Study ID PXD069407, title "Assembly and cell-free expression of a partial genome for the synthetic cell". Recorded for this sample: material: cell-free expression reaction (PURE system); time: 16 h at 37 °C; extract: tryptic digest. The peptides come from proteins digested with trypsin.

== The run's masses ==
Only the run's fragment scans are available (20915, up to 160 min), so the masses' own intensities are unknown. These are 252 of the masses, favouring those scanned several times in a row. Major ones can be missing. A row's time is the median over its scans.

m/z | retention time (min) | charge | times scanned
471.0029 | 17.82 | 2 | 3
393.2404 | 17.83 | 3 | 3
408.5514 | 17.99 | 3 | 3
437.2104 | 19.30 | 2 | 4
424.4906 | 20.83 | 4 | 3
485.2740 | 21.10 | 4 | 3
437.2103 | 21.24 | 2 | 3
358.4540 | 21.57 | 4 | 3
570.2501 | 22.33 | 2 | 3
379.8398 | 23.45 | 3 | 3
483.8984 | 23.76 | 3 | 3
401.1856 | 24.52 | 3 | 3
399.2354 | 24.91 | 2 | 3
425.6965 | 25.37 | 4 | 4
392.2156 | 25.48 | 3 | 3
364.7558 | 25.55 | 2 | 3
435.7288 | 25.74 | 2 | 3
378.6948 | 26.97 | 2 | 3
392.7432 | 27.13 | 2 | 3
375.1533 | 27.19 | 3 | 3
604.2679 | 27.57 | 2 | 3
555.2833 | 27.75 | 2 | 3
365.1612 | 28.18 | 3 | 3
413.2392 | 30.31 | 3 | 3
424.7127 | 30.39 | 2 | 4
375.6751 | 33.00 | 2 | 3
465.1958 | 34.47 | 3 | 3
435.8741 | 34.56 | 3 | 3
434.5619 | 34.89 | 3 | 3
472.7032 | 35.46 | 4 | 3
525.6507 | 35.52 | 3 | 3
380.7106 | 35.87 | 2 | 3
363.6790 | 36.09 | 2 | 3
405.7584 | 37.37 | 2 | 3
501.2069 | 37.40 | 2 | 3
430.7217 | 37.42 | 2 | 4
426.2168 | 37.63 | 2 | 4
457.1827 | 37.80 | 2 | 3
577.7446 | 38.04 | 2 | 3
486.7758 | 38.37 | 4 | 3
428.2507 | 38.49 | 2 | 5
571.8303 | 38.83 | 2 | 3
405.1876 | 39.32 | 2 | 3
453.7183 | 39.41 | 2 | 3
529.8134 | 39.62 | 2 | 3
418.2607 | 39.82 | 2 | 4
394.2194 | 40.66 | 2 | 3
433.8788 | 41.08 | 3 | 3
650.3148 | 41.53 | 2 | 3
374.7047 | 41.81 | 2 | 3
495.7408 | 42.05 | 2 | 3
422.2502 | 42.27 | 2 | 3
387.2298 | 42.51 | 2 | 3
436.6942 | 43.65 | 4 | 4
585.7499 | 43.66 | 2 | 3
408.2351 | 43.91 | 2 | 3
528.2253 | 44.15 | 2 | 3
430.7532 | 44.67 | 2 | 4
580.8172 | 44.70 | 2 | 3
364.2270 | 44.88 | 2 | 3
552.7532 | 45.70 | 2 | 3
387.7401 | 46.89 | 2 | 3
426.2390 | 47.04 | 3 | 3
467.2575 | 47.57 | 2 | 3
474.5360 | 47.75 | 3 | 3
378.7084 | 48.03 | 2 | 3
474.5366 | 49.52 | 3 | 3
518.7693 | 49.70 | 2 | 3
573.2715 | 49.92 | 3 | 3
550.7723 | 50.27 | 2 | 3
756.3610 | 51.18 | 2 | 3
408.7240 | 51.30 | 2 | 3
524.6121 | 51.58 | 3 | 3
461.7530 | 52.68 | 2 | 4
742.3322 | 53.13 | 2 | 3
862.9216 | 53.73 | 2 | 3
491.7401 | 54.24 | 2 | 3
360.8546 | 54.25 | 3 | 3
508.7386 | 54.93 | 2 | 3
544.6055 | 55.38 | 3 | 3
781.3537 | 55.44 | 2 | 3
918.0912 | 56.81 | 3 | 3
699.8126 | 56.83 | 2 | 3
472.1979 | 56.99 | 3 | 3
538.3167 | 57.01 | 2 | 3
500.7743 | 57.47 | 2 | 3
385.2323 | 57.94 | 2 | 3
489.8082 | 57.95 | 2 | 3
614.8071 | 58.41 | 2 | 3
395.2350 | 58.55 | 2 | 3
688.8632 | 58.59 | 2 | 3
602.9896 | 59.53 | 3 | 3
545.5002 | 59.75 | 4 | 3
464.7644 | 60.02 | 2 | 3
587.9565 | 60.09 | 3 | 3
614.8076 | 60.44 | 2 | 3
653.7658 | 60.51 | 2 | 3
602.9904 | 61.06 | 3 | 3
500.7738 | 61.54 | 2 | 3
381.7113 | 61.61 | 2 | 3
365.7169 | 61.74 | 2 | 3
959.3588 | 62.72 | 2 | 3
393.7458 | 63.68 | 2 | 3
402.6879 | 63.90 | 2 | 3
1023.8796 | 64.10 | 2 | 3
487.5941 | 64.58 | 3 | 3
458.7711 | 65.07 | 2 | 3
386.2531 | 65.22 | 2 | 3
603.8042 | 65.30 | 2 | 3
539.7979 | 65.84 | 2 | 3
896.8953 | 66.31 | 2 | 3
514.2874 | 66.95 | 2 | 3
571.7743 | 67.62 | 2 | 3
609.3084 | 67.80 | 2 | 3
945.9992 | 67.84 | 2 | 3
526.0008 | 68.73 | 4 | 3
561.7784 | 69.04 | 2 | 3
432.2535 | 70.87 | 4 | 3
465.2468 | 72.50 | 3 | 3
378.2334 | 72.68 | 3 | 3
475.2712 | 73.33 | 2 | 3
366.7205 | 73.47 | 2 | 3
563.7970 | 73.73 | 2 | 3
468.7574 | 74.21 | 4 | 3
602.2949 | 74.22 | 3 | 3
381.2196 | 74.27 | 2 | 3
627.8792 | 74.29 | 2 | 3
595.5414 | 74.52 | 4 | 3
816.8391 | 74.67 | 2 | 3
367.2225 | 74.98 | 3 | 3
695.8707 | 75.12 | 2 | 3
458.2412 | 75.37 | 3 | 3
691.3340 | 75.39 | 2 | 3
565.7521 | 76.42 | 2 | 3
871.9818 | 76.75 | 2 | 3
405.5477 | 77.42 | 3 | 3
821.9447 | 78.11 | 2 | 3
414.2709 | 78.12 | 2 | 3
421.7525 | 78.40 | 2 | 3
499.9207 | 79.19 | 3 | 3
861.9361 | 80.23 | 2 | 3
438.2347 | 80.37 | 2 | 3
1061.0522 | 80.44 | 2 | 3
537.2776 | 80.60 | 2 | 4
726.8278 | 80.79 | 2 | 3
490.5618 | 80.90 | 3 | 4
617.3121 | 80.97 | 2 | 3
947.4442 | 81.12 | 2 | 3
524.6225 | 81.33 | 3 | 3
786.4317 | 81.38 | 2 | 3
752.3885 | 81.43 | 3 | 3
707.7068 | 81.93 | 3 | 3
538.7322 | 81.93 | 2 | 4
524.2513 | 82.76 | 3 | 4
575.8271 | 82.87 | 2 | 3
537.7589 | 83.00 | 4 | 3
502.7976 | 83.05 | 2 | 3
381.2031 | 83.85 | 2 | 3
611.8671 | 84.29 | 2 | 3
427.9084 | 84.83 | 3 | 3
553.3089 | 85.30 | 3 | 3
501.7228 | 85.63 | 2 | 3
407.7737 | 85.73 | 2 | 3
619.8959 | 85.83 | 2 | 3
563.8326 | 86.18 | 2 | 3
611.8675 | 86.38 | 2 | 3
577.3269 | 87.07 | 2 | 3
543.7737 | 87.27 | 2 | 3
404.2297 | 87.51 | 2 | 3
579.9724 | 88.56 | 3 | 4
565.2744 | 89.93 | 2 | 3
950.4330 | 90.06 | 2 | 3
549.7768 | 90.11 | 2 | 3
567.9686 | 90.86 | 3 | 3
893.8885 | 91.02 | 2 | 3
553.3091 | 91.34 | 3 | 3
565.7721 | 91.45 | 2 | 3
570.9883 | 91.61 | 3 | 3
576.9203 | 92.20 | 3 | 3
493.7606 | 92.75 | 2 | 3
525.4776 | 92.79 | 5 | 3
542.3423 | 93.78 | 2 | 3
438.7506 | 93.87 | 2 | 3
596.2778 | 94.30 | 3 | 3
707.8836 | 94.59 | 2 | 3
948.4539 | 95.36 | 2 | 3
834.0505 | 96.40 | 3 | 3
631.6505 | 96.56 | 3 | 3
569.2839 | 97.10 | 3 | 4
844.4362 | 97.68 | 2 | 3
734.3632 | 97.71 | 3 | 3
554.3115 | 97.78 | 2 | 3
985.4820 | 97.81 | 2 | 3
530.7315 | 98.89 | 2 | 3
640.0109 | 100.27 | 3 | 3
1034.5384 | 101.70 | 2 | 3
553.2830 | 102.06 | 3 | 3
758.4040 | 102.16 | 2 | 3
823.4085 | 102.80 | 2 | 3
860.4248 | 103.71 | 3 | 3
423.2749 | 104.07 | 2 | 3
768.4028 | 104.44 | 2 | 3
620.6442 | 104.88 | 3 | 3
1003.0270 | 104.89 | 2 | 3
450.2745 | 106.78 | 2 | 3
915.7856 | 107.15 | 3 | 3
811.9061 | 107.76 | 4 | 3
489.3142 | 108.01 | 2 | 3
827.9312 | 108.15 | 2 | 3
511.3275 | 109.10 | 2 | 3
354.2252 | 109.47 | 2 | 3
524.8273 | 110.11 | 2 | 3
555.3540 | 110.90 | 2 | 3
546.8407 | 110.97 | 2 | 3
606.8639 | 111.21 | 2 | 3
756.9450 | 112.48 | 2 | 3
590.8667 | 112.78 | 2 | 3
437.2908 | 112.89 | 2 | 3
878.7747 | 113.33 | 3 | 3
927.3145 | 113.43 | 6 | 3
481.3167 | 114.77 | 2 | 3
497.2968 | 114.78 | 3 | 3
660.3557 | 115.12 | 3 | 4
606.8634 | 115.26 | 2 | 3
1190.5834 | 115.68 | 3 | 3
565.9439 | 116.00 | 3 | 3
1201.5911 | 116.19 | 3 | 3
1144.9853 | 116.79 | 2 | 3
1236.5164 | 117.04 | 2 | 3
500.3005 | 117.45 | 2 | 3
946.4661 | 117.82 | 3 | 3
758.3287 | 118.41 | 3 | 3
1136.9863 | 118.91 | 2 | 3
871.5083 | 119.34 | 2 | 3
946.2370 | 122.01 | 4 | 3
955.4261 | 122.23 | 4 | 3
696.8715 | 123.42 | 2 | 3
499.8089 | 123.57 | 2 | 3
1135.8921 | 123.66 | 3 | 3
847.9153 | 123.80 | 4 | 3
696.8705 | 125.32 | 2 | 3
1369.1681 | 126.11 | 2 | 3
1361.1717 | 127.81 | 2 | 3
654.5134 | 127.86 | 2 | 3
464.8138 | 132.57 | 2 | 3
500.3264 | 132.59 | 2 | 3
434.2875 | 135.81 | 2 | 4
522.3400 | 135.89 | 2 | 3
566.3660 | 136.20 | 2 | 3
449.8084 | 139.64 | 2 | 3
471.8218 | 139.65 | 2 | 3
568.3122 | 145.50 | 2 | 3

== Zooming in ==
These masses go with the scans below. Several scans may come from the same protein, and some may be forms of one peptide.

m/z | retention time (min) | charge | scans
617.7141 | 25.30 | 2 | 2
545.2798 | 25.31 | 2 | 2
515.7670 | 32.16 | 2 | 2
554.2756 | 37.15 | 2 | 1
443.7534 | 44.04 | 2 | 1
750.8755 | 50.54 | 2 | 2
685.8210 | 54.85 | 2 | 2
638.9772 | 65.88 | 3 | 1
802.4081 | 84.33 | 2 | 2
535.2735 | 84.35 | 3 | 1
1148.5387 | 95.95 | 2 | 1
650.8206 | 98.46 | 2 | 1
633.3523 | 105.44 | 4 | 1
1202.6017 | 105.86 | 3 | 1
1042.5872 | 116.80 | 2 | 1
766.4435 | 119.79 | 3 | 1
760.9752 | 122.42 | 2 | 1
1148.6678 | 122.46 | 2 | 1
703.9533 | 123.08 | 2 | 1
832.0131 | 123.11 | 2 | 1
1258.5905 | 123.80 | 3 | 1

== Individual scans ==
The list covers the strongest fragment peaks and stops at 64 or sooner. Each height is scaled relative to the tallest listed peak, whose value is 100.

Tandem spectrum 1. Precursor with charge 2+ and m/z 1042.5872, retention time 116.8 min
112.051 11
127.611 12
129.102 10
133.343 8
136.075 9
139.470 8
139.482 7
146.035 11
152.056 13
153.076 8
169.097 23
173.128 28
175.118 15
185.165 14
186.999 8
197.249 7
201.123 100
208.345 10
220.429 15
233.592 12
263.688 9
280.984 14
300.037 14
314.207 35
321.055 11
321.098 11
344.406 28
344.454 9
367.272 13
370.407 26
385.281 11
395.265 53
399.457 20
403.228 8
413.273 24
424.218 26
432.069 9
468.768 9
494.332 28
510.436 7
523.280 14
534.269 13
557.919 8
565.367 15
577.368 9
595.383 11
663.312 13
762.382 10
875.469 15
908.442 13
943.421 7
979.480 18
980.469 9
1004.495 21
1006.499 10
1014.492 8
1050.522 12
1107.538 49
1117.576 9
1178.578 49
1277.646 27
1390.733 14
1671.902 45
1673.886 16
Putative peptide: SLLVPALLVAGAANAAEVYNK
Confidence: 0.99
Also possible: none close
Source protein: Outer membrane porin C (ompC, P06996, Escherichia coli)
Assigned peaks:
112.051 11 ?
127.611 12 ?
129.102 10 y1-H2O
133.343 8 ?
136.075 9 Imm-Y
139.470 8 ?
139.482 7 ?
146.035 11 ?
152.056 13 ?
153.076 8 ?
169.097 23 internal PA
173.128 28 a2
175.118 15 ?
185.165 14 ?
186.999 8 ?
197.249 7 ?
201.123 100 b2
208.345 10 ?
220.429 15 ?
233.592 12 ?
263.688 9 ?
280.984 14 ?
300.037 14 ?
314.207 35 b3
321.055 11 ?
321.098 11 ?
344.406 28 ?
344.454 9 ?
367.272 13 ?
370.407 26 ?
385.281 11 a4
395.265 53 b4-H2O
399.457 20 ?
403.228 8 ?
413.273 24 b4
424.218 26 y3
432.069 9 ?
468.768 9 ?
494.332 28 internal PALLV
510.436 7 ?
523.280 14 y4
534.269 13 ?
557.919 8 ?
565.367 15 internal PALLVA
577.368 9 ?
595.383 11 ?
663.312 13 ?
762.382 10 ?
875.469 15 ?
908.442 13 y8
943.421 7 ?
979.480 18 y9
980.469 9 ?
1004.495 21 ?
1006.499 10 ?
1014.492 8 ?
1050.522 12 y10
1107.538 49 y11
1117.576 9 ?
1178.578 49 y12
1277.646 27 y13
1390.733 14 y14
1671.902 45 y17
1673.886 16 ?

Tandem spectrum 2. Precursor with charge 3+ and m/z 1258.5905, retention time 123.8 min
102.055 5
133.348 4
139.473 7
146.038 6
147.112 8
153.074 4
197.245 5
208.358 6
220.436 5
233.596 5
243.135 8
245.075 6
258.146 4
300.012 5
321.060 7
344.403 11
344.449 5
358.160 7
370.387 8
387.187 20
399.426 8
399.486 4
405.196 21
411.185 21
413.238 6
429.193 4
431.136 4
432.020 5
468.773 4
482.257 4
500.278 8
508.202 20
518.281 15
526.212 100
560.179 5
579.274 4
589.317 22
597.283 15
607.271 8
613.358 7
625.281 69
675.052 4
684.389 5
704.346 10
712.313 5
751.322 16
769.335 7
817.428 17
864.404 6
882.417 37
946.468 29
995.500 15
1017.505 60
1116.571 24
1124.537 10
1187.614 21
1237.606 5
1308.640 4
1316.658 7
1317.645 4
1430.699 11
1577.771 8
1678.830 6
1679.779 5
Putative peptide: [Gln->pyro-Glu]-QGLEDVSGLLELAVEADDEETFNEAVAELDALEEK
Confidence: 0.99
Also possible: none close
Source protein: Peptide chain release factor 2 (prfB, P66024, Escherichia coli)
Assigned peaks:
102.055 5 Imm-E
133.348 4 ?
139.473 7 ?
146.038 6 ?
147.112 8 y1
153.074 4 ?
197.245 5 ?
208.358 6 ?
220.436 5 ?
233.596 5 ?
243.135 8 internal LE
245.075 6 internal ED
258.146 4 y2-H2O
300.012 5 ?
321.060 7 ?
344.403 11 ?
344.449 5 ?
358.160 7 internal LED
370.387 8 ?
387.187 20 y3-H2O
399.426 8 ?
399.486 4 ?
405.196 21 y3
411.185 21 b4
413.238 6 internal GLLE
429.193 4 ?
431.136 4 internal EADD
432.020 5 ?
468.773 4 ?
482.257 4 ?
500.278 8 ?
508.202 20 b5-H2O
518.281 15 y4
526.212 100 b5
560.179 5 ?
579.274 4 ?
589.317 22 y5
597.283 15 a6
607.271 8 b6-H2O
613.358 7 ?
625.281 69 b6
675.052 4 ?
684.389 5 ?
704.346 10 y6
712.313 5 b7
751.322 16 b8-H2O
769.335 7 b8
817.428 17 y7
864.404 6 b9-H2O
882.417 37 b9
946.468 29 y8
995.500 15 b10
1017.505 60 y9
1116.571 24 y10
1124.537 10 b11
1187.614 21 y11
1237.606 5 ?
1308.640 4 ?
1316.658 7 y12
1317.645 4 ?
1430.699 11 y13
1577.771 8 y14
1678.830 6 y15
1679.779 5 ?

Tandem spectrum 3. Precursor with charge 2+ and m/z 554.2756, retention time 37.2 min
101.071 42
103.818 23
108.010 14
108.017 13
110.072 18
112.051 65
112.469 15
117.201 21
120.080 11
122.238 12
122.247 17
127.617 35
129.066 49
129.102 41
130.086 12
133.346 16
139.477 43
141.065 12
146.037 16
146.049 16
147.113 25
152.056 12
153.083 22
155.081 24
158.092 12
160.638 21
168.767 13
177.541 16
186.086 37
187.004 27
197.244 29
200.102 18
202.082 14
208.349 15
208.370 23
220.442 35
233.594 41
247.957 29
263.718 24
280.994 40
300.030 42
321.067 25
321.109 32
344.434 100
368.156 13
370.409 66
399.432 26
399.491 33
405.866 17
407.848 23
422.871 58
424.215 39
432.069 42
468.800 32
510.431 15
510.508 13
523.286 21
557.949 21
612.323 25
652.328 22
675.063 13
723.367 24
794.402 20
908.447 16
Compared with scan 1, the neutral mass is about 976.62 Da lighter. Shared peaks include that scan's y3, y4 and y8.
Putative peptide: GAANAAEVYNK
Confidence: 0.99
Also possible: none close
Source protein: Outer membrane porin C (ompC, P06996, Escherichia coli) (or a close relative)
Assigned peaks:
101.071 42 a2
103.818 23 ?
108.010 14 ?
108.017 13 ?
110.072 18 ?
112.051 65 ?
112.469 15 ?
117.201 21 ?
120.080 11 ?
122.238 12 ?
122.247 17 ?
127.617 35 ?
129.066 49 b2
129.102 41 y1-H2O
130.086 12 y1-NH3
133.346 16 ?
139.477 43 ?
141.065 12 ?
146.037 16 ?
146.049 16 ?
147.113 25 y1
152.056 12 ?
153.083 22 ?
155.081 24 ?
158.092 12 ?
160.638 21 ?
168.767 13 ?
177.541 16 ?
186.086 37 ?
187.004 27 ?
197.244 29 ?
200.102 18 b3
202.082 14 ?
208.349 15 ?
208.370 23 ?
220.442 35 ?
233.594 41 ?
247.957 29 ?
263.718 24 ?
280.994 40 ?
300.030 42 ?
321.067 25 ?
321.109 32 ?
344.434 100 ?
368.156 13 b5-NH3
370.409 66 ?
399.432 26 ?
399.491 33 ?
405.866 17 ?
407.848 23 ?
422.871 58 ?
424.215 39 y3
432.069 42 ?
468.800 32 ?
510.431 15 ?
510.508 13 ?
523.286 21 y4
557.949 21 ?
612.323 25 ?
652.328 22 y5
675.063 13 ?
723.367 24 y6
794.402 20 y7
908.447 16 y8

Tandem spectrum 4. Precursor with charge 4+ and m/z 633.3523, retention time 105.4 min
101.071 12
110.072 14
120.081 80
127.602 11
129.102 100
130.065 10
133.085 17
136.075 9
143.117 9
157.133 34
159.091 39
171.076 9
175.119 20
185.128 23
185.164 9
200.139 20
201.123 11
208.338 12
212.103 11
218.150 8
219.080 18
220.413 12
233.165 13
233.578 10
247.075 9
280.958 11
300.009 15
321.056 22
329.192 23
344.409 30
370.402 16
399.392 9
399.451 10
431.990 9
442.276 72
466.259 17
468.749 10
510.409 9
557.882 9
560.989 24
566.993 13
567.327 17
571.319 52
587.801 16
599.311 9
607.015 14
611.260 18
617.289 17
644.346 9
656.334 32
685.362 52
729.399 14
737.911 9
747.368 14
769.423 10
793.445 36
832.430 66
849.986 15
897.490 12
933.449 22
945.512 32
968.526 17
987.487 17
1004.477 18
Putative peptide: unassigned
Several fragments fit a peptide of similar m/z: RVEVDGIQAWWDLDAK, 3+, precursor 634.32. Ions: y2 = 218.150, b5 = 599.311, b6 = 656.334, y6 = 747.368, b7 = 769.423, y7 = 933.449, y8 = 1004.477

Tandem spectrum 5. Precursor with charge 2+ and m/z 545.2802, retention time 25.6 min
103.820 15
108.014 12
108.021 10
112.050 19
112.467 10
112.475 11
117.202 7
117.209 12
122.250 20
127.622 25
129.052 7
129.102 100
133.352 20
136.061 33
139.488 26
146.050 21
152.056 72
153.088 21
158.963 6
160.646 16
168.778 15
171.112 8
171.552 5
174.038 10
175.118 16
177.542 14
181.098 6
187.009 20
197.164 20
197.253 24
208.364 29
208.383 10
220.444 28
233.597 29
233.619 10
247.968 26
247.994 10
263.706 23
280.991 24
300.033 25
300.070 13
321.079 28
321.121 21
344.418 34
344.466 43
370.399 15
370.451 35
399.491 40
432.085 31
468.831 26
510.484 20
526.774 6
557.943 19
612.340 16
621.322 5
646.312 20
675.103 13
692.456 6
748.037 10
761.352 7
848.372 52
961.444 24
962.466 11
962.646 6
Putative peptide: KPSTEWWR
Confidence: 0.25
Also possible: none close
Source protein: L-tartrate/succinate antiporter (ttdT, Q8XBK4, Escherichia coli), if the peptide is right
Assigned peaks:
103.820 15 ?
108.014 12 ?
108.021 10 ?
112.050 19 ?
112.467 10 ?
112.475 11 ?
117.202 7 ?
117.209 12 ?
122.250 20 ?
127.622 25 ?
129.052 7 ?
129.102 100 ?
133.352 20 ?
136.061 33 ?
139.488 26 ?
146.050 21 ?
152.056 72 ?
153.088 21 ?
158.963 6 ?
160.646 16 ?
168.778 15 ?
171.112 8 ?
171.552 5 ?
174.038 10 ?
175.118 16 y1
177.542 14 ?
181.098 6 ?
187.009 20 ?
197.164 20 ?
197.253 24 ?
208.364 29 ?
208.383 10 ?
220.444 28 ?
233.597 29 ?
233.619 10 ?
247.968 26 ?
247.994 10 ?
263.706 23 ?
280.991 24 ?
300.033 25 ?
300.070 13 ?
321.079 28 ?
321.121 21 ?
344.418 34 ?
344.466 43 ?
370.399 15 ?
370.451 35 ?
399.491 40 ?
432.085 31 ?
468.831 26 ?
510.484 20 ?
526.774 6 ?
557.943 19 ?
612.340 16 ?
621.322 5 ?
646.312 20 ?
675.103 13 ?
692.456 6 ?
748.037 10 ?
761.352 7 ?
848.372 52 ?
961.444 24 y7
962.466 11 ?
962.646 6 ?

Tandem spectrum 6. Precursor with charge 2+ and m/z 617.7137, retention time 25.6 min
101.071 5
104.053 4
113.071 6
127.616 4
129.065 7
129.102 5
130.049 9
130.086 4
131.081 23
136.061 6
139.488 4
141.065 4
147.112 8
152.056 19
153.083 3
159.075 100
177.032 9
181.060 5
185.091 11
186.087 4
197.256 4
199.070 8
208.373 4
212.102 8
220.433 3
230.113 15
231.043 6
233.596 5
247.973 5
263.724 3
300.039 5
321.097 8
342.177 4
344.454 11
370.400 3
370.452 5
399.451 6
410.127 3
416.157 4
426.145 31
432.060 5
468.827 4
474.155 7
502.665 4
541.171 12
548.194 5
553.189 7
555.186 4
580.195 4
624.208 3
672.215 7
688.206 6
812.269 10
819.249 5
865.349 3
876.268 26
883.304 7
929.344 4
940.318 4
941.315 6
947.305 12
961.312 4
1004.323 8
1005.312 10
Putative peptide: none found

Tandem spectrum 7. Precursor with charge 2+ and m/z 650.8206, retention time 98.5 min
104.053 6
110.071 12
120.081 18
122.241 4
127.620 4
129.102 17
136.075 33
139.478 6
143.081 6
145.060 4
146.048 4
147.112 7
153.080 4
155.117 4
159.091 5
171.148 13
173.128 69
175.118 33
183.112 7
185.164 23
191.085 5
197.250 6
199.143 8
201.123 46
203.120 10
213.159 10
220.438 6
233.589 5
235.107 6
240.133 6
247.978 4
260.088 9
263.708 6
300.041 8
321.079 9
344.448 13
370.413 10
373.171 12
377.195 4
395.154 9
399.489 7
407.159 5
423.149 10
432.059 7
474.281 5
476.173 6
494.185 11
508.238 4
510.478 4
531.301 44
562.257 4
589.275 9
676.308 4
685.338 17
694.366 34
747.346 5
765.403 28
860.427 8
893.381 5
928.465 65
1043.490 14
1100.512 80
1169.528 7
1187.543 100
Putative peptide: ISGDYAYGWLR
Confidence: 0.99
Also possible: none close
Source protein: Peptide chain release factor 2 (prfB, P66024, Escherichia coli)
Assigned peaks:
104.053 6 ?
110.071 12 ?
120.081 18 ?
122.241 4 ?
127.620 4 ?
129.102 17 ?
136.075 33 Imm-Y
139.478 6 ?
143.081 6 ?
145.060 4 internal SG
146.048 4 ?
147.112 7 ?
153.080 4 ?
155.117 4 ?
159.091 5 Imm-W
171.148 13 ?
173.128 69 a2
175.118 33 y1
183.112 7 b2-H2O
185.164 23 ?
191.085 5 ?
197.250 6 ?
199.143 8 ?
201.123 46 b2
203.120 10 ?
213.159 10 ?
220.438 6 ?
233.589 5 ?
235.107 6 internal YA
240.133 6 b3-H2O
247.978 4 ?
260.088 9 internal SGD
263.708 6 ?
300.041 8 ?
321.079 9 ?
344.448 13 ?
370.413 10 ?
373.171 12 b4
377.195 4 ?
395.154 9 ?
399.489 7 ?
407.159 5 ?
423.149 10 internal SGDY
432.059 7 ?
474.281 5 y3
476.173 6 ?
494.185 11 ?
508.238 4 ?
510.478 4 ?
531.301 44 y4
562.257 4 ?
589.275 9 ?
676.308 4 ?
685.338 17 ?
694.366 34 y5
747.346 5 ?
765.403 28 y6
860.427 8 ?
893.381 5 ?
928.465 65 y7
1043.490 14 y8
1100.512 80 y9
1169.528 7 y10-H2O
1187.543 100 y10

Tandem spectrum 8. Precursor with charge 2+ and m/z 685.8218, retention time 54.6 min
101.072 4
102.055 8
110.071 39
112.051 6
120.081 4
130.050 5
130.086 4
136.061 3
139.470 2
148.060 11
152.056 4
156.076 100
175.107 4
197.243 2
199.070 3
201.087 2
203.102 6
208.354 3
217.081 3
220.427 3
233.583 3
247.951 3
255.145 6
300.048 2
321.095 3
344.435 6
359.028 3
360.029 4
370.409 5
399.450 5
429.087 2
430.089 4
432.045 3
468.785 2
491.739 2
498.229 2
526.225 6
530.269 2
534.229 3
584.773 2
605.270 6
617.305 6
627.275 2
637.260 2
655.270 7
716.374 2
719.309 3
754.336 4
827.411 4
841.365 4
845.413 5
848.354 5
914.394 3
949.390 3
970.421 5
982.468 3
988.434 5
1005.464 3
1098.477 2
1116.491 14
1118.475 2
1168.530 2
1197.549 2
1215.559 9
Putative peptide: EDIALMAEM[Oxidation]GFK
Confidence: 0.25
Also possible: none close
Source protein: 6-phospho-beta-glucosidase AscB (ascB, P24240, Escherichia coli), if the peptide is right
Assigned peaks:
101.072 4 ?
102.055 8 a1
110.071 39 ?
112.051 6 ?
120.081 4 Imm-F
130.050 5 ?
130.086 4 y1-NH3
136.061 3 ?
139.470 2 ?
148.060 11 ?
152.056 4 ?
156.076 100 ?
175.107 4 ?
197.243 2 ?
199.070 3 ?
201.087 2 ?
203.102 6 ?
208.354 3 ?
217.081 3 a2
220.427 3 ?
233.583 3 ?
247.951 3 ?
255.145 6 ?
300.048 2 ?
321.095 3 ?
344.435 6 ?
359.028 3 ?
360.029 4 ?
370.409 5 ?
399.450 5 ?
429.087 2 ?
430.089 4 ?
432.045 3 ?
468.785 2 ?
491.739 2 ?
498.229 2 y4
526.225 6 ?
530.269 2 ?
534.229 3 ?
584.773 2 ?
605.270 6 ?
617.305 6 ?
627.275 2 y5
637.260 2 ?
655.270 7 ?
716.374 2 ?
719.309 3 ?
754.336 4 ?
827.411 4 ?
841.365 4 ?
845.413 5 ?
848.354 5 ?
914.394 3 ?
949.390 3 ?
970.421 5 ?
982.468 3 ?
988.434 5 ?
1005.464 3 ?
1098.477 2 ?
1116.491 14 ?
1118.475 2 ?
1168.530 2 ?
1197.549 2 ?
1215.559 9 ?
Likely co-fragmented peptide: RDDFANETADDAEAGDSEE, 3+, precursor 686.27. Ions: y1 = 148.060, b4 = 534.229, b5 = 605.270, b6 = 719.309, b7 = 848.354

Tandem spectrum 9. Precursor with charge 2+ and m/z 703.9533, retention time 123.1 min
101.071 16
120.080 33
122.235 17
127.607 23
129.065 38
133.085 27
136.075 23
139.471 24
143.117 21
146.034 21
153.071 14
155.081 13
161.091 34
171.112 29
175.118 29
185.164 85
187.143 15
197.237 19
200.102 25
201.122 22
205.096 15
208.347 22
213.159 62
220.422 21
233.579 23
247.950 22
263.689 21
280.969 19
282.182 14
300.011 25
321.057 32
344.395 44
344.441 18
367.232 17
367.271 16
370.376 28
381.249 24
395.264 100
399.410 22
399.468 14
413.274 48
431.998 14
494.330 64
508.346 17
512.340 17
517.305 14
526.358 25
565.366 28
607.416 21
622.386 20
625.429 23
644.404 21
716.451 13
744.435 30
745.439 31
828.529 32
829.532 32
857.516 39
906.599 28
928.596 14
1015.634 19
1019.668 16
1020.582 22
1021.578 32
Putative peptide: VLSLLVPALLVAGAA
Confidence: 0.99
Also possible: none close
Source protein: Outer membrane porin C (ompC, P06996, Escherichia coli)
Assigned peaks:
101.071 16 ?
120.080 33 ?
122.235 17 ?
127.607 23 ?
129.065 38 ?
133.085 27 ?
136.075 23 ?
139.471 24 ?
143.117 21 ?
146.034 21 ?
153.071 14 ?
155.081 13 ?
161.091 34 y2
171.112 29 ?
175.118 29 ?
185.164 85 a2
187.143 15 ?
197.237 19 ?
200.102 25 y3-H2O
201.122 22 ?
205.096 15 ?
208.347 22 ?
213.159 62 b2
220.422 21 ?
233.579 23 ?
247.950 22 ?
263.689 21 ?
280.969 19 ?
282.182 14 b3-H2O
300.011 25 ?
321.057 32 ?
344.395 44 ?
344.441 18 ?
367.232 17 ?
367.271 16 ?
370.376 28 ?
381.249 24 internal LVPA
395.264 100 b4-H2O
399.410 22 ?
399.468 14 ?
413.274 48 b4
431.998 14 ?
494.330 64 internal PALLV
508.346 17 b5-H2O
512.340 17 ?
517.305 14 ?
526.358 25 b5
565.366 28 internal PALLVA
607.416 21 b6-H2O
622.386 20 ?
625.429 23 b6
644.404 21 ?
716.451 13 ?
744.435 30 ?
745.439 31 ?
828.529 32 ?
829.532 32 ?
857.516 39 ?
906.599 28 b9
928.596 14 ?
1015.634 19 ?
1019.668 16 ?
1020.582 22 ?
1021.578 32 ?

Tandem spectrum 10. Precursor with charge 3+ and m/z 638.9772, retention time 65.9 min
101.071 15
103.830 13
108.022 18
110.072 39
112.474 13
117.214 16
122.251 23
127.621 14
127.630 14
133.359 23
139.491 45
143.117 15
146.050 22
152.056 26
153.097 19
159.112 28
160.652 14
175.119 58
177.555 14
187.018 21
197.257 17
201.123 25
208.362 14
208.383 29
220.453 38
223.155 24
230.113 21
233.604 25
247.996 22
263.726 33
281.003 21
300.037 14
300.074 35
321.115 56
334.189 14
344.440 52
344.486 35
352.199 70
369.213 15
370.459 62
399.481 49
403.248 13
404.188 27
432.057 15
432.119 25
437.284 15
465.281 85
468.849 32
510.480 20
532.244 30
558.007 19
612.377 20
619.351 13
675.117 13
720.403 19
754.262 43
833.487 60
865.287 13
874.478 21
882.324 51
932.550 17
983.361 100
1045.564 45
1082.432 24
Putative peptide: ITHIPTGIVTQC[Cysteinyl]QNDR
Confidence: 0.90
Also possible: none close
Source protein: Peptide chain release factor 2 (prfB, P66024, Escherichia coli)
Assigned peaks:
101.071 15 Imm-Q
103.830 13 ?
108.022 18 ?
110.072 39 Imm-H
112.474 13 ?
117.214 16 ?
122.251 23 ?
127.621 14 ?
127.630 14 ?
133.359 23 ?
139.491 45 ?
143.117 15 ?
146.050 22 ?
152.056 26 ?
153.097 19 ?
159.112 28 ?
160.652 14 ?
175.119 58 y1
177.555 14 ?
187.018 21 ?
197.257 17 ?
201.123 25 ?
208.362 14 ?
208.383 29 ?
220.453 38 ?
223.155 24 ?
230.113 21 ?
233.604 25 ?
247.996 22 ?
263.726 33 ?
281.003 21 ?
300.037 14 ?
300.074 35 ?
321.115 56 ?
334.189 14 b3-H2O
344.440 52 ?
344.486 35 ?
352.199 70 b3
369.213 15 internal IPTG
370.459 62 ?
399.481 49 ?
403.248 13 ?
404.188 27 y3
432.057 15 ?
432.119 25 ?
437.284 15 a4
465.281 85 b4
468.849 32 ?
510.480 20 ?
532.244 30 y4
558.007 19 ?
612.377 20 ?
619.351 13 ?
675.117 13 ?
720.403 19 b7
754.262 43 y5
833.487 60 b8
865.287 13 y6-NH3
874.478 21 ?
882.324 51 y6
932.550 17 b9
983.361 100 y7
1045.564 45 ?
1082.432 24 y8

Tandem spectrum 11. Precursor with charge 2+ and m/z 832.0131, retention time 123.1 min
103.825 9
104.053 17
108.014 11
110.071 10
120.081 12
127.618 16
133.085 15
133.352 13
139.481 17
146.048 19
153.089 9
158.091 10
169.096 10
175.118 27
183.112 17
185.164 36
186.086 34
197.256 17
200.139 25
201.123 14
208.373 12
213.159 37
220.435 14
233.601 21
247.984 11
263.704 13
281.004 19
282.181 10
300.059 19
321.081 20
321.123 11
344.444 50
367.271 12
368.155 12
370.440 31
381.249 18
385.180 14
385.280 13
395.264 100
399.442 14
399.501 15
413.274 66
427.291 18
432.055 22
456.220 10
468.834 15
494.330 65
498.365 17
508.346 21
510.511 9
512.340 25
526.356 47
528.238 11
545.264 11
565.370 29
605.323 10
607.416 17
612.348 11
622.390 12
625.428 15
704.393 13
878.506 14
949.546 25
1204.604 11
Compared with scan 9, the neutral mass is about 256.12 Da heavier. Recurring here: that scan's b2, b4, b5 and b6.
Putative peptide: VLSLLVPALLVAGAANAA
Confidence: 0.85
Also possible: none close
Source protein: Outer membrane porin C (ompC, P06996, Escherichia coli)
Assigned peaks:
103.825 9 ?
104.053 17 ?
108.014 11 ?
110.071 10 ?
120.081 12 ?
127.618 16 ?
133.085 15 ?
133.352 13 ?
139.481 17 ?
146.048 19 ?
153.089 9 ?
158.091 10 ?
169.096 10 ?
175.118 27 ?
183.112 17 ?
185.164 36 a2
186.086 34 ?
197.256 17 ?
200.139 25 ?
201.123 14 ?
208.373 12 ?
213.159 37 b2
220.435 14 ?
233.601 21 ?
247.984 11 ?
263.704 13 ?
281.004 19 ?
282.181 10 b3-H2O
300.059 19 ?
321.081 20 ?
321.123 11 ?
344.444 50 ?
367.271 12 ?
368.155 12 ?
370.440 31 ?
381.249 18 internal LVPA
385.180 14 ?
385.280 13 a4
395.264 100 b4-H2O
399.442 14 ?
399.501 15 ?
413.274 66 b4
427.291 18 internal LSLL
432.055 22 ?
456.220 10 ?
468.834 15 ?
494.330 65 internal PALLV
498.365 17 a5
508.346 21 b5-H2O
510.511 9 ?
512.340 25 ?
526.356 47 b5
528.238 11 y7-NH3
545.264 11 y7
565.370 29 internal PALLVA
605.323 10 ?
607.416 17 b6-H2O
612.348 11 ?
622.390 12 ?
625.428 15 b6
704.393 13 ?
878.506 14 ?
949.546 25 ?
1204.604 11 ?

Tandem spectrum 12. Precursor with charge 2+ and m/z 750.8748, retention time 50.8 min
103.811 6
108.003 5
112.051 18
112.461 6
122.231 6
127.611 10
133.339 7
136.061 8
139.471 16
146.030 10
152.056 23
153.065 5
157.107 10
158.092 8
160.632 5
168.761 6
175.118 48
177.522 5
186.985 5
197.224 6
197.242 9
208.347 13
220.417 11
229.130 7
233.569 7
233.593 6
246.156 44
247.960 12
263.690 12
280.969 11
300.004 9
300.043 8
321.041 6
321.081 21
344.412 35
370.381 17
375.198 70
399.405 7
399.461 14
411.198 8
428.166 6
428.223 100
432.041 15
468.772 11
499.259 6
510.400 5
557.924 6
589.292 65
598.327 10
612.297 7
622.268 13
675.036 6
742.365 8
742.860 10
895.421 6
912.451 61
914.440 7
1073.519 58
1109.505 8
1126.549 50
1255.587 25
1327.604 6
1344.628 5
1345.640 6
Putative peptide: RIGDYSSLYAEAR
Confidence: 0.90
Also possible: none close
Source protein: Outer membrane protein beta-barrel domain-containing protein (FY207_02245, A0A643CLL0, Anaplasma marginale)
Assigned peaks:
103.811 6 ?
108.003 5 ?
112.051 18 ?
112.461 6 ?
122.231 6 ?
127.611 10 ?
133.339 7 ?
136.061 8 ?
139.471 16 ?
146.030 10 ?
152.056 23 ?
153.065 5 ?
157.107 10 y1-H2O
158.092 8 y1-NH3
160.632 5 ?
168.761 6 ?
175.118 48 y1
177.522 5 ?
186.985 5 ?
197.224 6 ?
197.242 9 ?
208.347 13 ?
220.417 11 ?
229.130 7 y2-NH3
233.569 7 ?
233.593 6 ?
246.156 44 y2
247.960 12 ?
263.690 12 ?
280.969 11 ?
300.004 9 ?
300.043 8 ?
321.041 6 ?
321.081 21 ?
344.412 35 ?
370.381 17 ?
375.198 70 y3
399.405 7 ?
399.461 14 ?
411.198 8 ?
428.166 6 ?
428.223 100 y4-H2O
432.041 15 ?
468.772 11 ?
499.259 6 ?
510.400 5 ?
557.924 6 ?
589.292 65 ?
598.327 10 ?
612.297 7 ?
622.268 13 ?
675.036 6 ?
742.365 8 p-NH3^2+
742.860 10 p-NH3^2+ 13C
895.421 6 ?
912.451 61 ?
914.440 7 ?
1073.519 58 ?
1109.505 8 b10-NH3
1126.549 50 b10
1255.587 25 b11
1327.604 6 y12-NH3
1344.628 5 y12
1345.640 6 y12 13C

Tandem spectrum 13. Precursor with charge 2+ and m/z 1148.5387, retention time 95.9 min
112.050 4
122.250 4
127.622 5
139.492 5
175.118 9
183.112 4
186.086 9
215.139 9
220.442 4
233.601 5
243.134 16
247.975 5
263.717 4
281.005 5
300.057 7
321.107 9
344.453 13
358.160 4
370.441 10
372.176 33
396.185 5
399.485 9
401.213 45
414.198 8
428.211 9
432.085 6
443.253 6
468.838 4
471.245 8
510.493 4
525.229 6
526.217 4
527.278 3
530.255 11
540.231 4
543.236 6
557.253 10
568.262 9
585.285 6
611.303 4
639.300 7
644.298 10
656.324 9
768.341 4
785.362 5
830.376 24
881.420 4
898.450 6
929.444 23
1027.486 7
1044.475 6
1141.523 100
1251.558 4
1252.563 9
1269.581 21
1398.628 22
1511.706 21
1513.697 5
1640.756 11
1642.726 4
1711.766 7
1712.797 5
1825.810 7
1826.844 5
Putative peptide: LEEVNAELEQPDVWNEPER
Confidence: 0.99
Also possible: none close
Source protein: Peptide chain release factor 2 (prfB, P66024, Escherichia coli)
Assigned peaks:
112.050 4 ?
122.250 4 ?
127.622 5 ?
139.492 5 ?
175.118 9 y1
183.112 4 ?
186.086 9 internal NA
215.139 9 a2
220.442 4 ?
233.601 5 ?
243.134 16 b2
247.975 5 ?
263.717 4 ?
281.005 5 ?
300.057 7 ?
321.107 9 ?
344.453 13 ?
358.160 4 internal EEV
370.441 10 ?
372.176 33 b3
396.185 5 ?
399.485 9 ?
401.213 45 y3
414.198 8 internal EVNA
428.211 9 internal NAEL
432.085 6 ?
443.253 6 ?
468.838 4 ?
471.245 8 b4
510.493 4 ?
525.229 6 ?
526.217 4 ?
527.278 3 ?
530.255 11 y4
540.231 4 ?
543.236 6 ?
557.253 10 ?
568.262 9 b5-NH3
585.285 6 b5
611.303 4 ?
639.300 7 b6-NH3
644.298 10 y5
656.324 9 b6
768.341 4 b7-NH3
785.362 5 b7
830.376 24 y6
881.420 4 b8-NH3
898.450 6 b8
929.444 23 y7
1027.486 7 b9
1044.475 6 y8
1141.523 100 y9
1251.558 4 y10-H2O
1252.563 9 y10-NH3
1269.581 21 y10
1398.628 22 y11
1511.706 21 y12
1513.697 5 ?
1640.756 11 y13
1642.726 4 ?
1711.766 7 y14
1712.797 5 ?
1825.810 7 y15
1826.844 5 ?

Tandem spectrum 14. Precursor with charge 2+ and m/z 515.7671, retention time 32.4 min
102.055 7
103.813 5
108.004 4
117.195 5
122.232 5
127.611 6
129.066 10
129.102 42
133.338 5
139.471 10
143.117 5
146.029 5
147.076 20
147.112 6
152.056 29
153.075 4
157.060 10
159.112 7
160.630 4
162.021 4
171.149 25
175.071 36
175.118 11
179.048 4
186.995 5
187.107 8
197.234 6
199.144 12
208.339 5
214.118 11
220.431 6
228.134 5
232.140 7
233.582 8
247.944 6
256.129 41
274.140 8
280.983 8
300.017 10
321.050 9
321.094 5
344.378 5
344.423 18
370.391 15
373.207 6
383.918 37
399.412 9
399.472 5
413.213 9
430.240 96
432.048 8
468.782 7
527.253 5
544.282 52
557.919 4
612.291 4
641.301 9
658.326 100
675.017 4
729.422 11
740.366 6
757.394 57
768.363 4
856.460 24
Putative peptide: SSVVNNPTGR
Confidence: 0.99
Also possible: none close
Source protein: Stationary-phase-induced ribosome-associated protein (sra, P68193, Escherichia coli)
Assigned peaks:
102.055 7 ?
103.813 5 ?
108.004 4 ?
117.195 5 ?
122.232 5 ?
127.611 6 ?
129.066 10 ?
129.102 42 ?
133.338 5 ?
139.471 10 ?
143.117 5 ?
146.029 5 ?
147.076 20 a2
147.112 6 ?
152.056 29 ?
153.075 4 ?
157.060 10 b2-H2O
159.112 7 internal SV-CO
160.630 4 ?
162.021 4 ?
171.149 25 internal VV-CO
175.071 36 b2
175.118 11 y1
179.048 4 ?
186.995 5 ?
187.107 8 internal SV
197.234 6 ?
199.144 12 internal VV
208.339 5 ?
214.118 11 internal VN
220.431 6 ?
228.134 5 ?
232.140 7 y2
233.582 8 ?
247.944 6 ?
256.129 41 b3-H2O
274.140 8 b3
280.983 8 ?
300.017 10 ?
321.050 9 ?
321.094 5 ?
344.378 5 ?
344.423 18 ?
370.391 15 ?
373.207 6 b4
383.918 37 ?
399.412 9 ?
399.472 5 ?
413.213 9 y4-NH3
430.240 96 y4
432.048 8 ?
468.782 7 ?
527.253 5 y5-NH3
544.282 52 y5
557.919 4 ?
612.291 4 ?
641.301 9 y6-NH3
658.326 100 y6
675.017 4 ?
729.422 11 ?
740.366 6 y7-NH3
757.394 57 y7
768.363 4 ?
856.460 24 y8

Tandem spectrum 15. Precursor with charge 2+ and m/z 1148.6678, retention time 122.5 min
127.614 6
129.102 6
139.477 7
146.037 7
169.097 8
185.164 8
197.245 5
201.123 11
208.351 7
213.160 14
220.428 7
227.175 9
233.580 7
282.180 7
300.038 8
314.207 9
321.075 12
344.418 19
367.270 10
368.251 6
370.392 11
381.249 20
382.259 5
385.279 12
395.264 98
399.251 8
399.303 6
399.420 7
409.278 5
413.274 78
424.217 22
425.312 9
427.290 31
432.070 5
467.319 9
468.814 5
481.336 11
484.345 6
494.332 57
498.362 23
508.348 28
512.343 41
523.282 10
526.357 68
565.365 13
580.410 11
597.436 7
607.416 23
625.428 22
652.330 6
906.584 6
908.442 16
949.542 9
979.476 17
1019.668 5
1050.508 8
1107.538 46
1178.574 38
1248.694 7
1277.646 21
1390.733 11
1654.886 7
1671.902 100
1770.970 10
Against scan 1, this peptide measures about 212.16 Da heavier. The peaks in common include scan 1's y8, y9, y10, y11, y12, y13, y14 and y17. Shifted by that mass: that scan's b2 to 413.274 (b4 here), b3 to 526.357 (b5 here), b4 to 625.428 (b6 here).
Putative peptide: VLSLLVPALLVAGAANAAEVYNK
Confidence: 0.99
Also possible: none close
Source protein: Outer membrane porin C (ompC, P06996, Escherichia coli)
Assigned peaks:
127.614 6 ?
129.102 6 y1-H2O
139.477 7 ?
146.037 7 ?
169.097 8 internal PA
185.164 8 a2
197.245 5 ?
201.123 11 internal LS
208.351 7 ?
213.160 14 b2
220.428 7 ?
227.175 9 internal LL
233.580 7 ?
282.180 7 b3-H2O
300.038 8 ?
314.207 9 internal LSL
321.075 12 ?
344.418 19 ?
367.270 10 ?
368.251 6 ?
370.392 11 ?
381.249 20 internal LVPA
382.259 5 ?
385.279 12 a4
395.264 98 b4-H2O
399.251 8 ?
399.303 6 ?
399.420 7 ?
409.278 5 ?
413.274 78 b4
424.217 22 y3
425.312 9 ?
427.290 31 internal LSLL
432.070 5 ?
467.319 9 ?
468.814 5 ?
481.336 11 ?
484.345 6 ?
494.332 57 internal PALLV
498.362 23 a5
508.348 28 b5-H2O
512.343 41 ?
523.282 10 y4
526.357 68 b5
565.365 13 internal PALLVA
580.410 11 ?
597.436 7 ?
607.416 23 b6-H2O
625.428 22 b6
652.330 6 y5
906.584 6 ?
908.442 16 y8
949.542 9 ?
979.476 17 y9
1019.668 5 b10
1050.508 8 y10
1107.538 46 y11
1178.574 38 y12
1248.694 7 ?
1277.646 21 y13
1390.733 11 y14
1654.886 7 y17-NH3
1671.902 100 y17
1770.970 10 y18

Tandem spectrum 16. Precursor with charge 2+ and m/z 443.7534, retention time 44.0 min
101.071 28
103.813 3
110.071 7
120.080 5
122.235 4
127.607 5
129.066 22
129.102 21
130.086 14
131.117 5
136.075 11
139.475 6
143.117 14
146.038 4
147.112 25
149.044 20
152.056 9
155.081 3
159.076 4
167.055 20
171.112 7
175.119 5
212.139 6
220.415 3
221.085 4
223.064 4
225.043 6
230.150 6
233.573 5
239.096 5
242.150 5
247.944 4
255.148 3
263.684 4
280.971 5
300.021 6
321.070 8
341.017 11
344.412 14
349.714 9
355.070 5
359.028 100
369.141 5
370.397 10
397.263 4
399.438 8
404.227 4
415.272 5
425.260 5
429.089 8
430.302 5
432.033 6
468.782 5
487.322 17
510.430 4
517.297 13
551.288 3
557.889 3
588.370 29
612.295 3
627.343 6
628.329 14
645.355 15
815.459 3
Putative peptide: none found

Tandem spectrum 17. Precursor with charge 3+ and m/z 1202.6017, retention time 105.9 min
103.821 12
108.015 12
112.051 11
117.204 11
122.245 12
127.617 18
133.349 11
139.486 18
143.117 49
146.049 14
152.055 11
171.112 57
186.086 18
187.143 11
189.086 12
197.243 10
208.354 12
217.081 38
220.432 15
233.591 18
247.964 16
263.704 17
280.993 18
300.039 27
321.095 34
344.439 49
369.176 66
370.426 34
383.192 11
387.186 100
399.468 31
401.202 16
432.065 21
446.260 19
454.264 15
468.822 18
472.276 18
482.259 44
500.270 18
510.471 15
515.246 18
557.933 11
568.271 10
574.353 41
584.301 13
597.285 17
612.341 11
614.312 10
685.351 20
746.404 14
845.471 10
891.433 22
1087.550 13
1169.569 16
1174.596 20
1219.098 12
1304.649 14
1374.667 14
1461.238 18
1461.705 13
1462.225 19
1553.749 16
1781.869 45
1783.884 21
Putative peptide: AVDTINAGQEAVVVLDQTPFYAESGGQVGDKGELK
Confidence: 0.40
Also possible: none close
Assigned peaks:
103.821 12 ?
108.015 12 ?
112.051 11 ?
117.204 11 ?
122.245 12 ?
127.617 18 ?
133.349 11 ?
139.486 18 ?
143.117 49 a2
146.049 14 ?
152.055 11 ?
171.112 57 b2
186.086 18 internal NA
187.143 11 ?
189.086 12 internal DT-CO
197.243 10 ?
208.354 12 ?
217.081 38 internal DT
220.432 15 ?
233.591 18 ?
247.964 16 ?
263.704 17 ?
280.993 18 ?
300.039 27 ?
321.095 34 ?
344.439 49 ?
369.176 66 b4-H2O
370.426 34 ?
383.192 11 ?
387.186 100 b4
399.468 31 ?
401.202 16 ?
432.065 21 ?
446.260 19 y4
454.264 15 ?
468.822 18 ?
472.276 18 a5
482.259 44 b5-H2O
500.270 18 b5
510.471 15 ?
515.246 18 ?
557.933 11 ?
568.271 10 ?
574.353 41 y5
584.301 13 ?
597.285 17 b6-NH3
612.341 11 ?
614.312 10 b6
685.351 20 b7
746.404 14 y7
845.471 10 y8
891.433 22 y17^2+
1087.550 13 ?
1169.569 16 b12
1174.596 20 y12
1219.098 12 y23^2+
1304.649 14 ?
1374.667 14 y14
1461.238 18 y28^2+
1461.705 13 ?
1462.225 19 ?
1553.749 16 y30^2+
1781.869 45 y17
1783.884 21 ?

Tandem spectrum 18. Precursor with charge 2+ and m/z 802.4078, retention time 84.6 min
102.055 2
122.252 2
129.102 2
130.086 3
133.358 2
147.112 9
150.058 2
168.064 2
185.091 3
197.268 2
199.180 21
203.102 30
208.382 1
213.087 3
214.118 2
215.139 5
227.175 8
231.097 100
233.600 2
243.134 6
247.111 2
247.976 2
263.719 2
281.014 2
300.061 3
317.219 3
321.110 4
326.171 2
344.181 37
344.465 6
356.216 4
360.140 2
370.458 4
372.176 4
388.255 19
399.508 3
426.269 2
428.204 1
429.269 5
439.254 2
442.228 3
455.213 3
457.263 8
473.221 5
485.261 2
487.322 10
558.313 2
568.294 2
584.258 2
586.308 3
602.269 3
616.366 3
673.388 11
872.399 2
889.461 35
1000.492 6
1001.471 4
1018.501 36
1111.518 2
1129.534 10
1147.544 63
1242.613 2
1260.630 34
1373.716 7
Putative peptide: TEIIEESEGEVAGIK
Confidence: 0.99
Also possible: none close
Source protein: Peptide chain release factor 2 (prfB, P66024, Escherichia coli)
Assigned peaks:
102.055 2 Imm-E
122.252 2 ?
129.102 2 y1-H2O
130.086 3 y1-NH3
133.358 2 ?
147.112 9 y1
150.058 2 ?
168.064 2 ?
185.091 3 ?
197.268 2 ?
199.180 21 internal II-CO
203.102 30 a2
208.382 1 ?
213.087 3 b2-H2O
214.118 2 ?
215.139 5 internal EI-CO
227.175 8 internal II
231.097 100 b2
233.600 2 ?
243.134 6 internal EI
247.111 2 ?
247.976 2 ?
263.719 2 ?
281.014 2 ?
300.061 3 ?
317.219 3 y3
321.110 4 ?
326.171 2 b3-H2O
344.181 37 b3
344.465 6 ?
356.216 4 internal EII
360.140 2 ?
370.458 4 ?
372.176 4 internal IEE
388.255 19 y4
399.508 3 ?
426.269 2 ?
428.204 1 ?
429.269 5 a4
439.254 2 b4-H2O
442.228 3 ?
455.213 3 ?
457.263 8 b4
473.221 5 ?
485.261 2 internal EIIE
487.322 10 y5
558.313 2 a5
568.294 2 b5-H2O
584.258 2 ?
586.308 3 b5
602.269 3 ?
616.366 3 y6
673.388 11 y7
872.399 2 ?
889.461 35 y9
1000.492 6 y10-H2O
1001.471 4 y10-NH3
1018.501 36 y10
1111.518 2 ?
1129.534 10 y11-H2O
1147.544 63 y11
1242.613 2 y12-H2O
1260.630 34 y12
1373.716 7 y13

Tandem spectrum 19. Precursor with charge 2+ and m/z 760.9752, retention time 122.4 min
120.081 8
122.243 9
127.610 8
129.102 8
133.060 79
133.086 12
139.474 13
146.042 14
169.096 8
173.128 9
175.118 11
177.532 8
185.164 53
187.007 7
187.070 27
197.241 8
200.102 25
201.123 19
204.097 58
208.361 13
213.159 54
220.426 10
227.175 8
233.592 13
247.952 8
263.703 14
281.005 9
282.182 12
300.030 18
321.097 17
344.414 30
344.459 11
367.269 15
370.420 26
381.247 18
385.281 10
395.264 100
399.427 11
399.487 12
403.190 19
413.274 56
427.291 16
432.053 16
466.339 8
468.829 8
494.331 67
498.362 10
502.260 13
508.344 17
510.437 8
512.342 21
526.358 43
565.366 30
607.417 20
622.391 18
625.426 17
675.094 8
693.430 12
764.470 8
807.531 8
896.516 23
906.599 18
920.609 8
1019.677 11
Compared with scan 9, the neutral mass is about 114.04 Da heavier. Shared peaks include scan 9's b2, b4, b5, b6 and b9.
Putative peptide: VLSLLVPALLVAGAAN
Confidence: 0.99
Also possible: none close
Source protein: Outer membrane porin C (ompC, P06996, Escherichia coli)
Assigned peaks:
120.081 8 ?
122.243 9 ?
127.610 8 ?
129.102 8 ?
133.060 79 y1
133.086 12 ?
139.474 13 ?
146.042 14 ?
169.096 8 internal PA
173.128 9 internal LS-CO
175.118 11 ?
177.532 8 ?
185.164 53 a2
187.007 7 ?
187.070 27 y2-NH3
197.241 8 ?
200.102 25 internal AGA
201.123 19 internal LS
204.097 58 y2
208.361 13 ?
213.159 54 b2
220.426 10 ?
227.175 8 internal LL
233.592 13 ?
247.952 8 ?
263.703 14 ?
281.005 9 ?
282.182 12 b3-H2O
300.030 18 ?
321.097 17 ?
344.414 30 ?
344.459 11 ?
367.269 15 ?
370.420 26 ?
381.247 18 internal LVPA
385.281 10 a4
395.264 100 b4-H2O
399.427 11 ?
399.487 12 ?
403.190 19 y5
413.274 56 b4
427.291 16 internal LSLL
432.053 16 ?
466.339 8 ?
468.829 8 ?
494.331 67 internal PALLV
498.362 10 a5
502.260 13 y6
508.344 17 b5-H2O
510.437 8 ?
512.342 21 ?
526.358 43 b5
565.366 30 internal PALLVA
607.417 20 b6-H2O
622.391 18 ?
625.426 17 b6
675.094 8 ?
693.430 12 ?
764.470 8 ?
807.531 8 ?
896.516 23 y10
906.599 18 b9
920.609 8 ?
1019.677 11 b10

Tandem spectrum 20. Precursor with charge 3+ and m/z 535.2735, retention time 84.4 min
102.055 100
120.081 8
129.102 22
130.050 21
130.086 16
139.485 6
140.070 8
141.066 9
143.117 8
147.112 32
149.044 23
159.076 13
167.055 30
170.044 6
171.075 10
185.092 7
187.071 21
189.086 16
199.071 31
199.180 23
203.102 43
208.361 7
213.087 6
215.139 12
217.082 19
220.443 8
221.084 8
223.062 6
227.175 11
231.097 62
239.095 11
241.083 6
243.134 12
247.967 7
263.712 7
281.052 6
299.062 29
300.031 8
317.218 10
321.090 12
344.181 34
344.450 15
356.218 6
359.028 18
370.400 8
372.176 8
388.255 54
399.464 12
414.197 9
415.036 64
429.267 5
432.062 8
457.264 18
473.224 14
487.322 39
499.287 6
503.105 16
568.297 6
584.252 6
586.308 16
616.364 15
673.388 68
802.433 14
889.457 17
The same neutral mass as scan 18, at another charge and at about the same time. Recurring here: that scan's b5, y1, y3, y4, y5, y6, y7 and y9.
Putative peptide: TEIIEESEGEVAGIK
Confidence: 0.99
Also possible: none close
Source protein: Peptide chain release factor 2 (prfB, P66024, Escherichia coli)
Assigned peaks:
102.055 100 Imm-E
120.081 8 ?
129.102 22 y1-H2O
130.050 21 ?
130.086 16 y1-NH3
139.485 6 ?
140.070 8 ?
141.066 9 ?
143.117 8 ?
147.112 32 y1
149.044 23 ?
159.076 13 ?
167.055 30 ?
170.044 6 ?
171.075 10 ?
185.092 7 ?
187.071 21 ?
189.086 16 ?
199.071 31 ?
199.180 23 ?
203.102 43 a2
208.361 7 ?
213.087 6 b2-H2O
215.139 12 ?
217.082 19 ?
220.443 8 ?
221.084 8 ?
223.062 6 ?
227.175 11 ?
231.097 62 b2
239.095 11 ?
241.083 6 ?
243.134 12 ?
247.967 7 ?
263.712 7 ?
281.052 6 ?
299.062 29 ?
300.031 8 ?
317.218 10 y3
321.090 12 ?
344.181 34 b3
344.450 15 ?
356.218 6 internal EII
359.028 18 ?
370.400 8 ?
372.176 8 internal IEE
388.255 54 y4
399.464 12 ?
414.197 9 ?
415.036 64 ?
429.267 5 a4
432.062 8 ?
457.264 18 b4
473.224 14 ?
487.322 39 y5
499.287 6 ?
503.105 16 ?
568.297 6 b5-H2O
584.252 6 ?
586.308 16 b5
616.364 15 y6
673.388 68 y7
802.433 14 y8
889.457 17 y9

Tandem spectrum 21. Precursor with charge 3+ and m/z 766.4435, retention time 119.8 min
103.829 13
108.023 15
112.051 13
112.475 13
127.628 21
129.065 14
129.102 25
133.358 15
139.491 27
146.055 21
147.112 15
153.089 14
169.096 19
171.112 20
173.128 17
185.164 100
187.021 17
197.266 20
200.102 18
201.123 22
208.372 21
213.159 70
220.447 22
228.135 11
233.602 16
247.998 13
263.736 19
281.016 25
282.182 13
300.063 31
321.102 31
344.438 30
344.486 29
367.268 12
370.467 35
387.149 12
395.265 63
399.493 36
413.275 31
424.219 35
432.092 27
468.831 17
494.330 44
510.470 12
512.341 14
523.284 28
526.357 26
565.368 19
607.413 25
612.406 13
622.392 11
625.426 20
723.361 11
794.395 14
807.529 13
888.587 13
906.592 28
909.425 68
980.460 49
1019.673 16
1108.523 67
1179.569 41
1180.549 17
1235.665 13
Relative to scan 15, the neutral mass is about 0.99 Da heavier. Recurring here: scan 15's b2, b4, b5, b6, b10, y3 and y4. Moved by the same mass: that scan's y8 to 909.425, y9 to 980.460, y11 to 1108.523, y12 to 1179.569.
Putative peptide: VLSLLVPALLVAGAAN[Deamidated]AAEVYNK
Confidence: 0.99
Also possible: none close
Source protein: Outer membrane porin C (ompC, P06996, Escherichia coli)
Assigned peaks:
103.829 13 ?
108.023 15 ?
112.051 13 ?
112.475 13 ?
127.628 21 ?
129.065 14 internal AG
129.102 25 y1-H2O
133.358 15 ?
139.491 27 ?
146.055 21 ?
147.112 15 y1
153.089 14 ?
169.096 19 internal PA
171.112 20 internal VA
173.128 17 internal LS-CO
185.164 100 a2
187.021 17 ?
197.266 20 ?
200.102 18 internal AGA
201.123 22 internal LS
208.372 21 ?
213.159 70 b2
220.447 22 ?
228.135 11 internal VAG
233.602 16 ?
247.998 13 ?
263.736 19 ?
281.016 25 ?
282.182 13 b3-H2O
300.063 31 ?
321.102 31 ?
344.438 30 ?
344.486 29 ?
367.268 12 ?
370.467 35 ?
387.149 12 internal N[Deamidated]AAE
395.265 63 b4-H2O
399.493 36 ?
413.275 31 b4
424.219 35 y3
432.092 27 ?
468.831 17 ?
494.330 44 internal PALLV
510.470 12 ?
512.341 14 ?
523.284 28 y4
526.357 26 b5
565.368 19 internal PALLVA
607.413 25 b6-H2O
612.406 13 ?
622.392 11 ?
625.426 20 b6
723.361 11 y6
794.395 14 y7
807.529 13 ?
888.587 13 b9-H2O
906.592 28 b9
909.425 68 y8
980.460 49 y9
1019.673 16 b10
1108.523 67 y11
1179.569 41 y12
1180.549 17 ?
1235.665 13 ?

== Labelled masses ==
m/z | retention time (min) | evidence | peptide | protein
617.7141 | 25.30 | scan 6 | unknown | -
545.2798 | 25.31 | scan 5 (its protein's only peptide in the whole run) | KPSTEWWR (only a guess) | ttdT, if the peptide is right (rests on one peptide)
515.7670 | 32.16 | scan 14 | SSVVNNPTGR | sra
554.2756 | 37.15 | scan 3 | GAANAAEVYNK | ompC (or a close relative)
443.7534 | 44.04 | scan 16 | unknown | -
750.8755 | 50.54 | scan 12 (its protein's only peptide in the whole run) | RIGDYSSLYAEAR | Outer membrane protein beta-barrel domain-containing protein (A0A643CLL0) (rests on one peptide)
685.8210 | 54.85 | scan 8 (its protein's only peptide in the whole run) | EDIALMAEM[Oxidation]GFK (only a guess) | ascB, if the peptide is right (rests on one peptide)
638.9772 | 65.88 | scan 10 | ITHIPTGIVTQC[Cysteinyl]QNDR | prfB
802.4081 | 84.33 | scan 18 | TEIIEESEGEVAGIK | prfB
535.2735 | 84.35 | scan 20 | TEIIEESEGEVAGIK | prfB
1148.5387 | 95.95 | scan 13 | LEEVNAELEQPDVWNEPER | prfB
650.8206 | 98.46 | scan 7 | ISGDYAYGWLR | prfB
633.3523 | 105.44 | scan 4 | unknown | -
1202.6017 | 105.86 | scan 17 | AVDTINAGQEAVVVLDQTPFYAESGGQVGDKGELK (only a guess) | -
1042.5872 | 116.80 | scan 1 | SLLVPALLVAGAANAAEVYNK | ompC
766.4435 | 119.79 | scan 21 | VLSLLVPALLVAGAAN[Deamidated]AAEVYNK | ompC
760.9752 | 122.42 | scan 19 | VLSLLVPALLVAGAAN | ompC
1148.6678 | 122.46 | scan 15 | VLSLLVPALLVAGAANAAEVYNK | ompC
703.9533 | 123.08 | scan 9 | VLSLLVPALLVAGAA | ompC
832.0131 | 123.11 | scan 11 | VLSLLVPALLVAGAANAA | ompC
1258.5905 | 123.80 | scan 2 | [Gln->pyro-Glu]-QGLEDVSGLLELAVEADDEETFNEAVAELDALEEK | prfB

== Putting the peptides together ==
- Scans 1, 3, 9, 11, 15, 19 and 21: 6 peptides of Outer membrane porin C (ompC, P06996, Escherichia coli). These scans cover residues 5-27 of its 367 residues. 1 of the peptides could also come from a close relative.
- Scans 2, 7, 10, 13, 18 and 20: 5 peptides of Peptide chain release factor 2 (prfB, P66024, Escherichia coli). These scans cover residues 34-52, 75-109, 163-177, 183-193 and 263-278 of its 365 residues.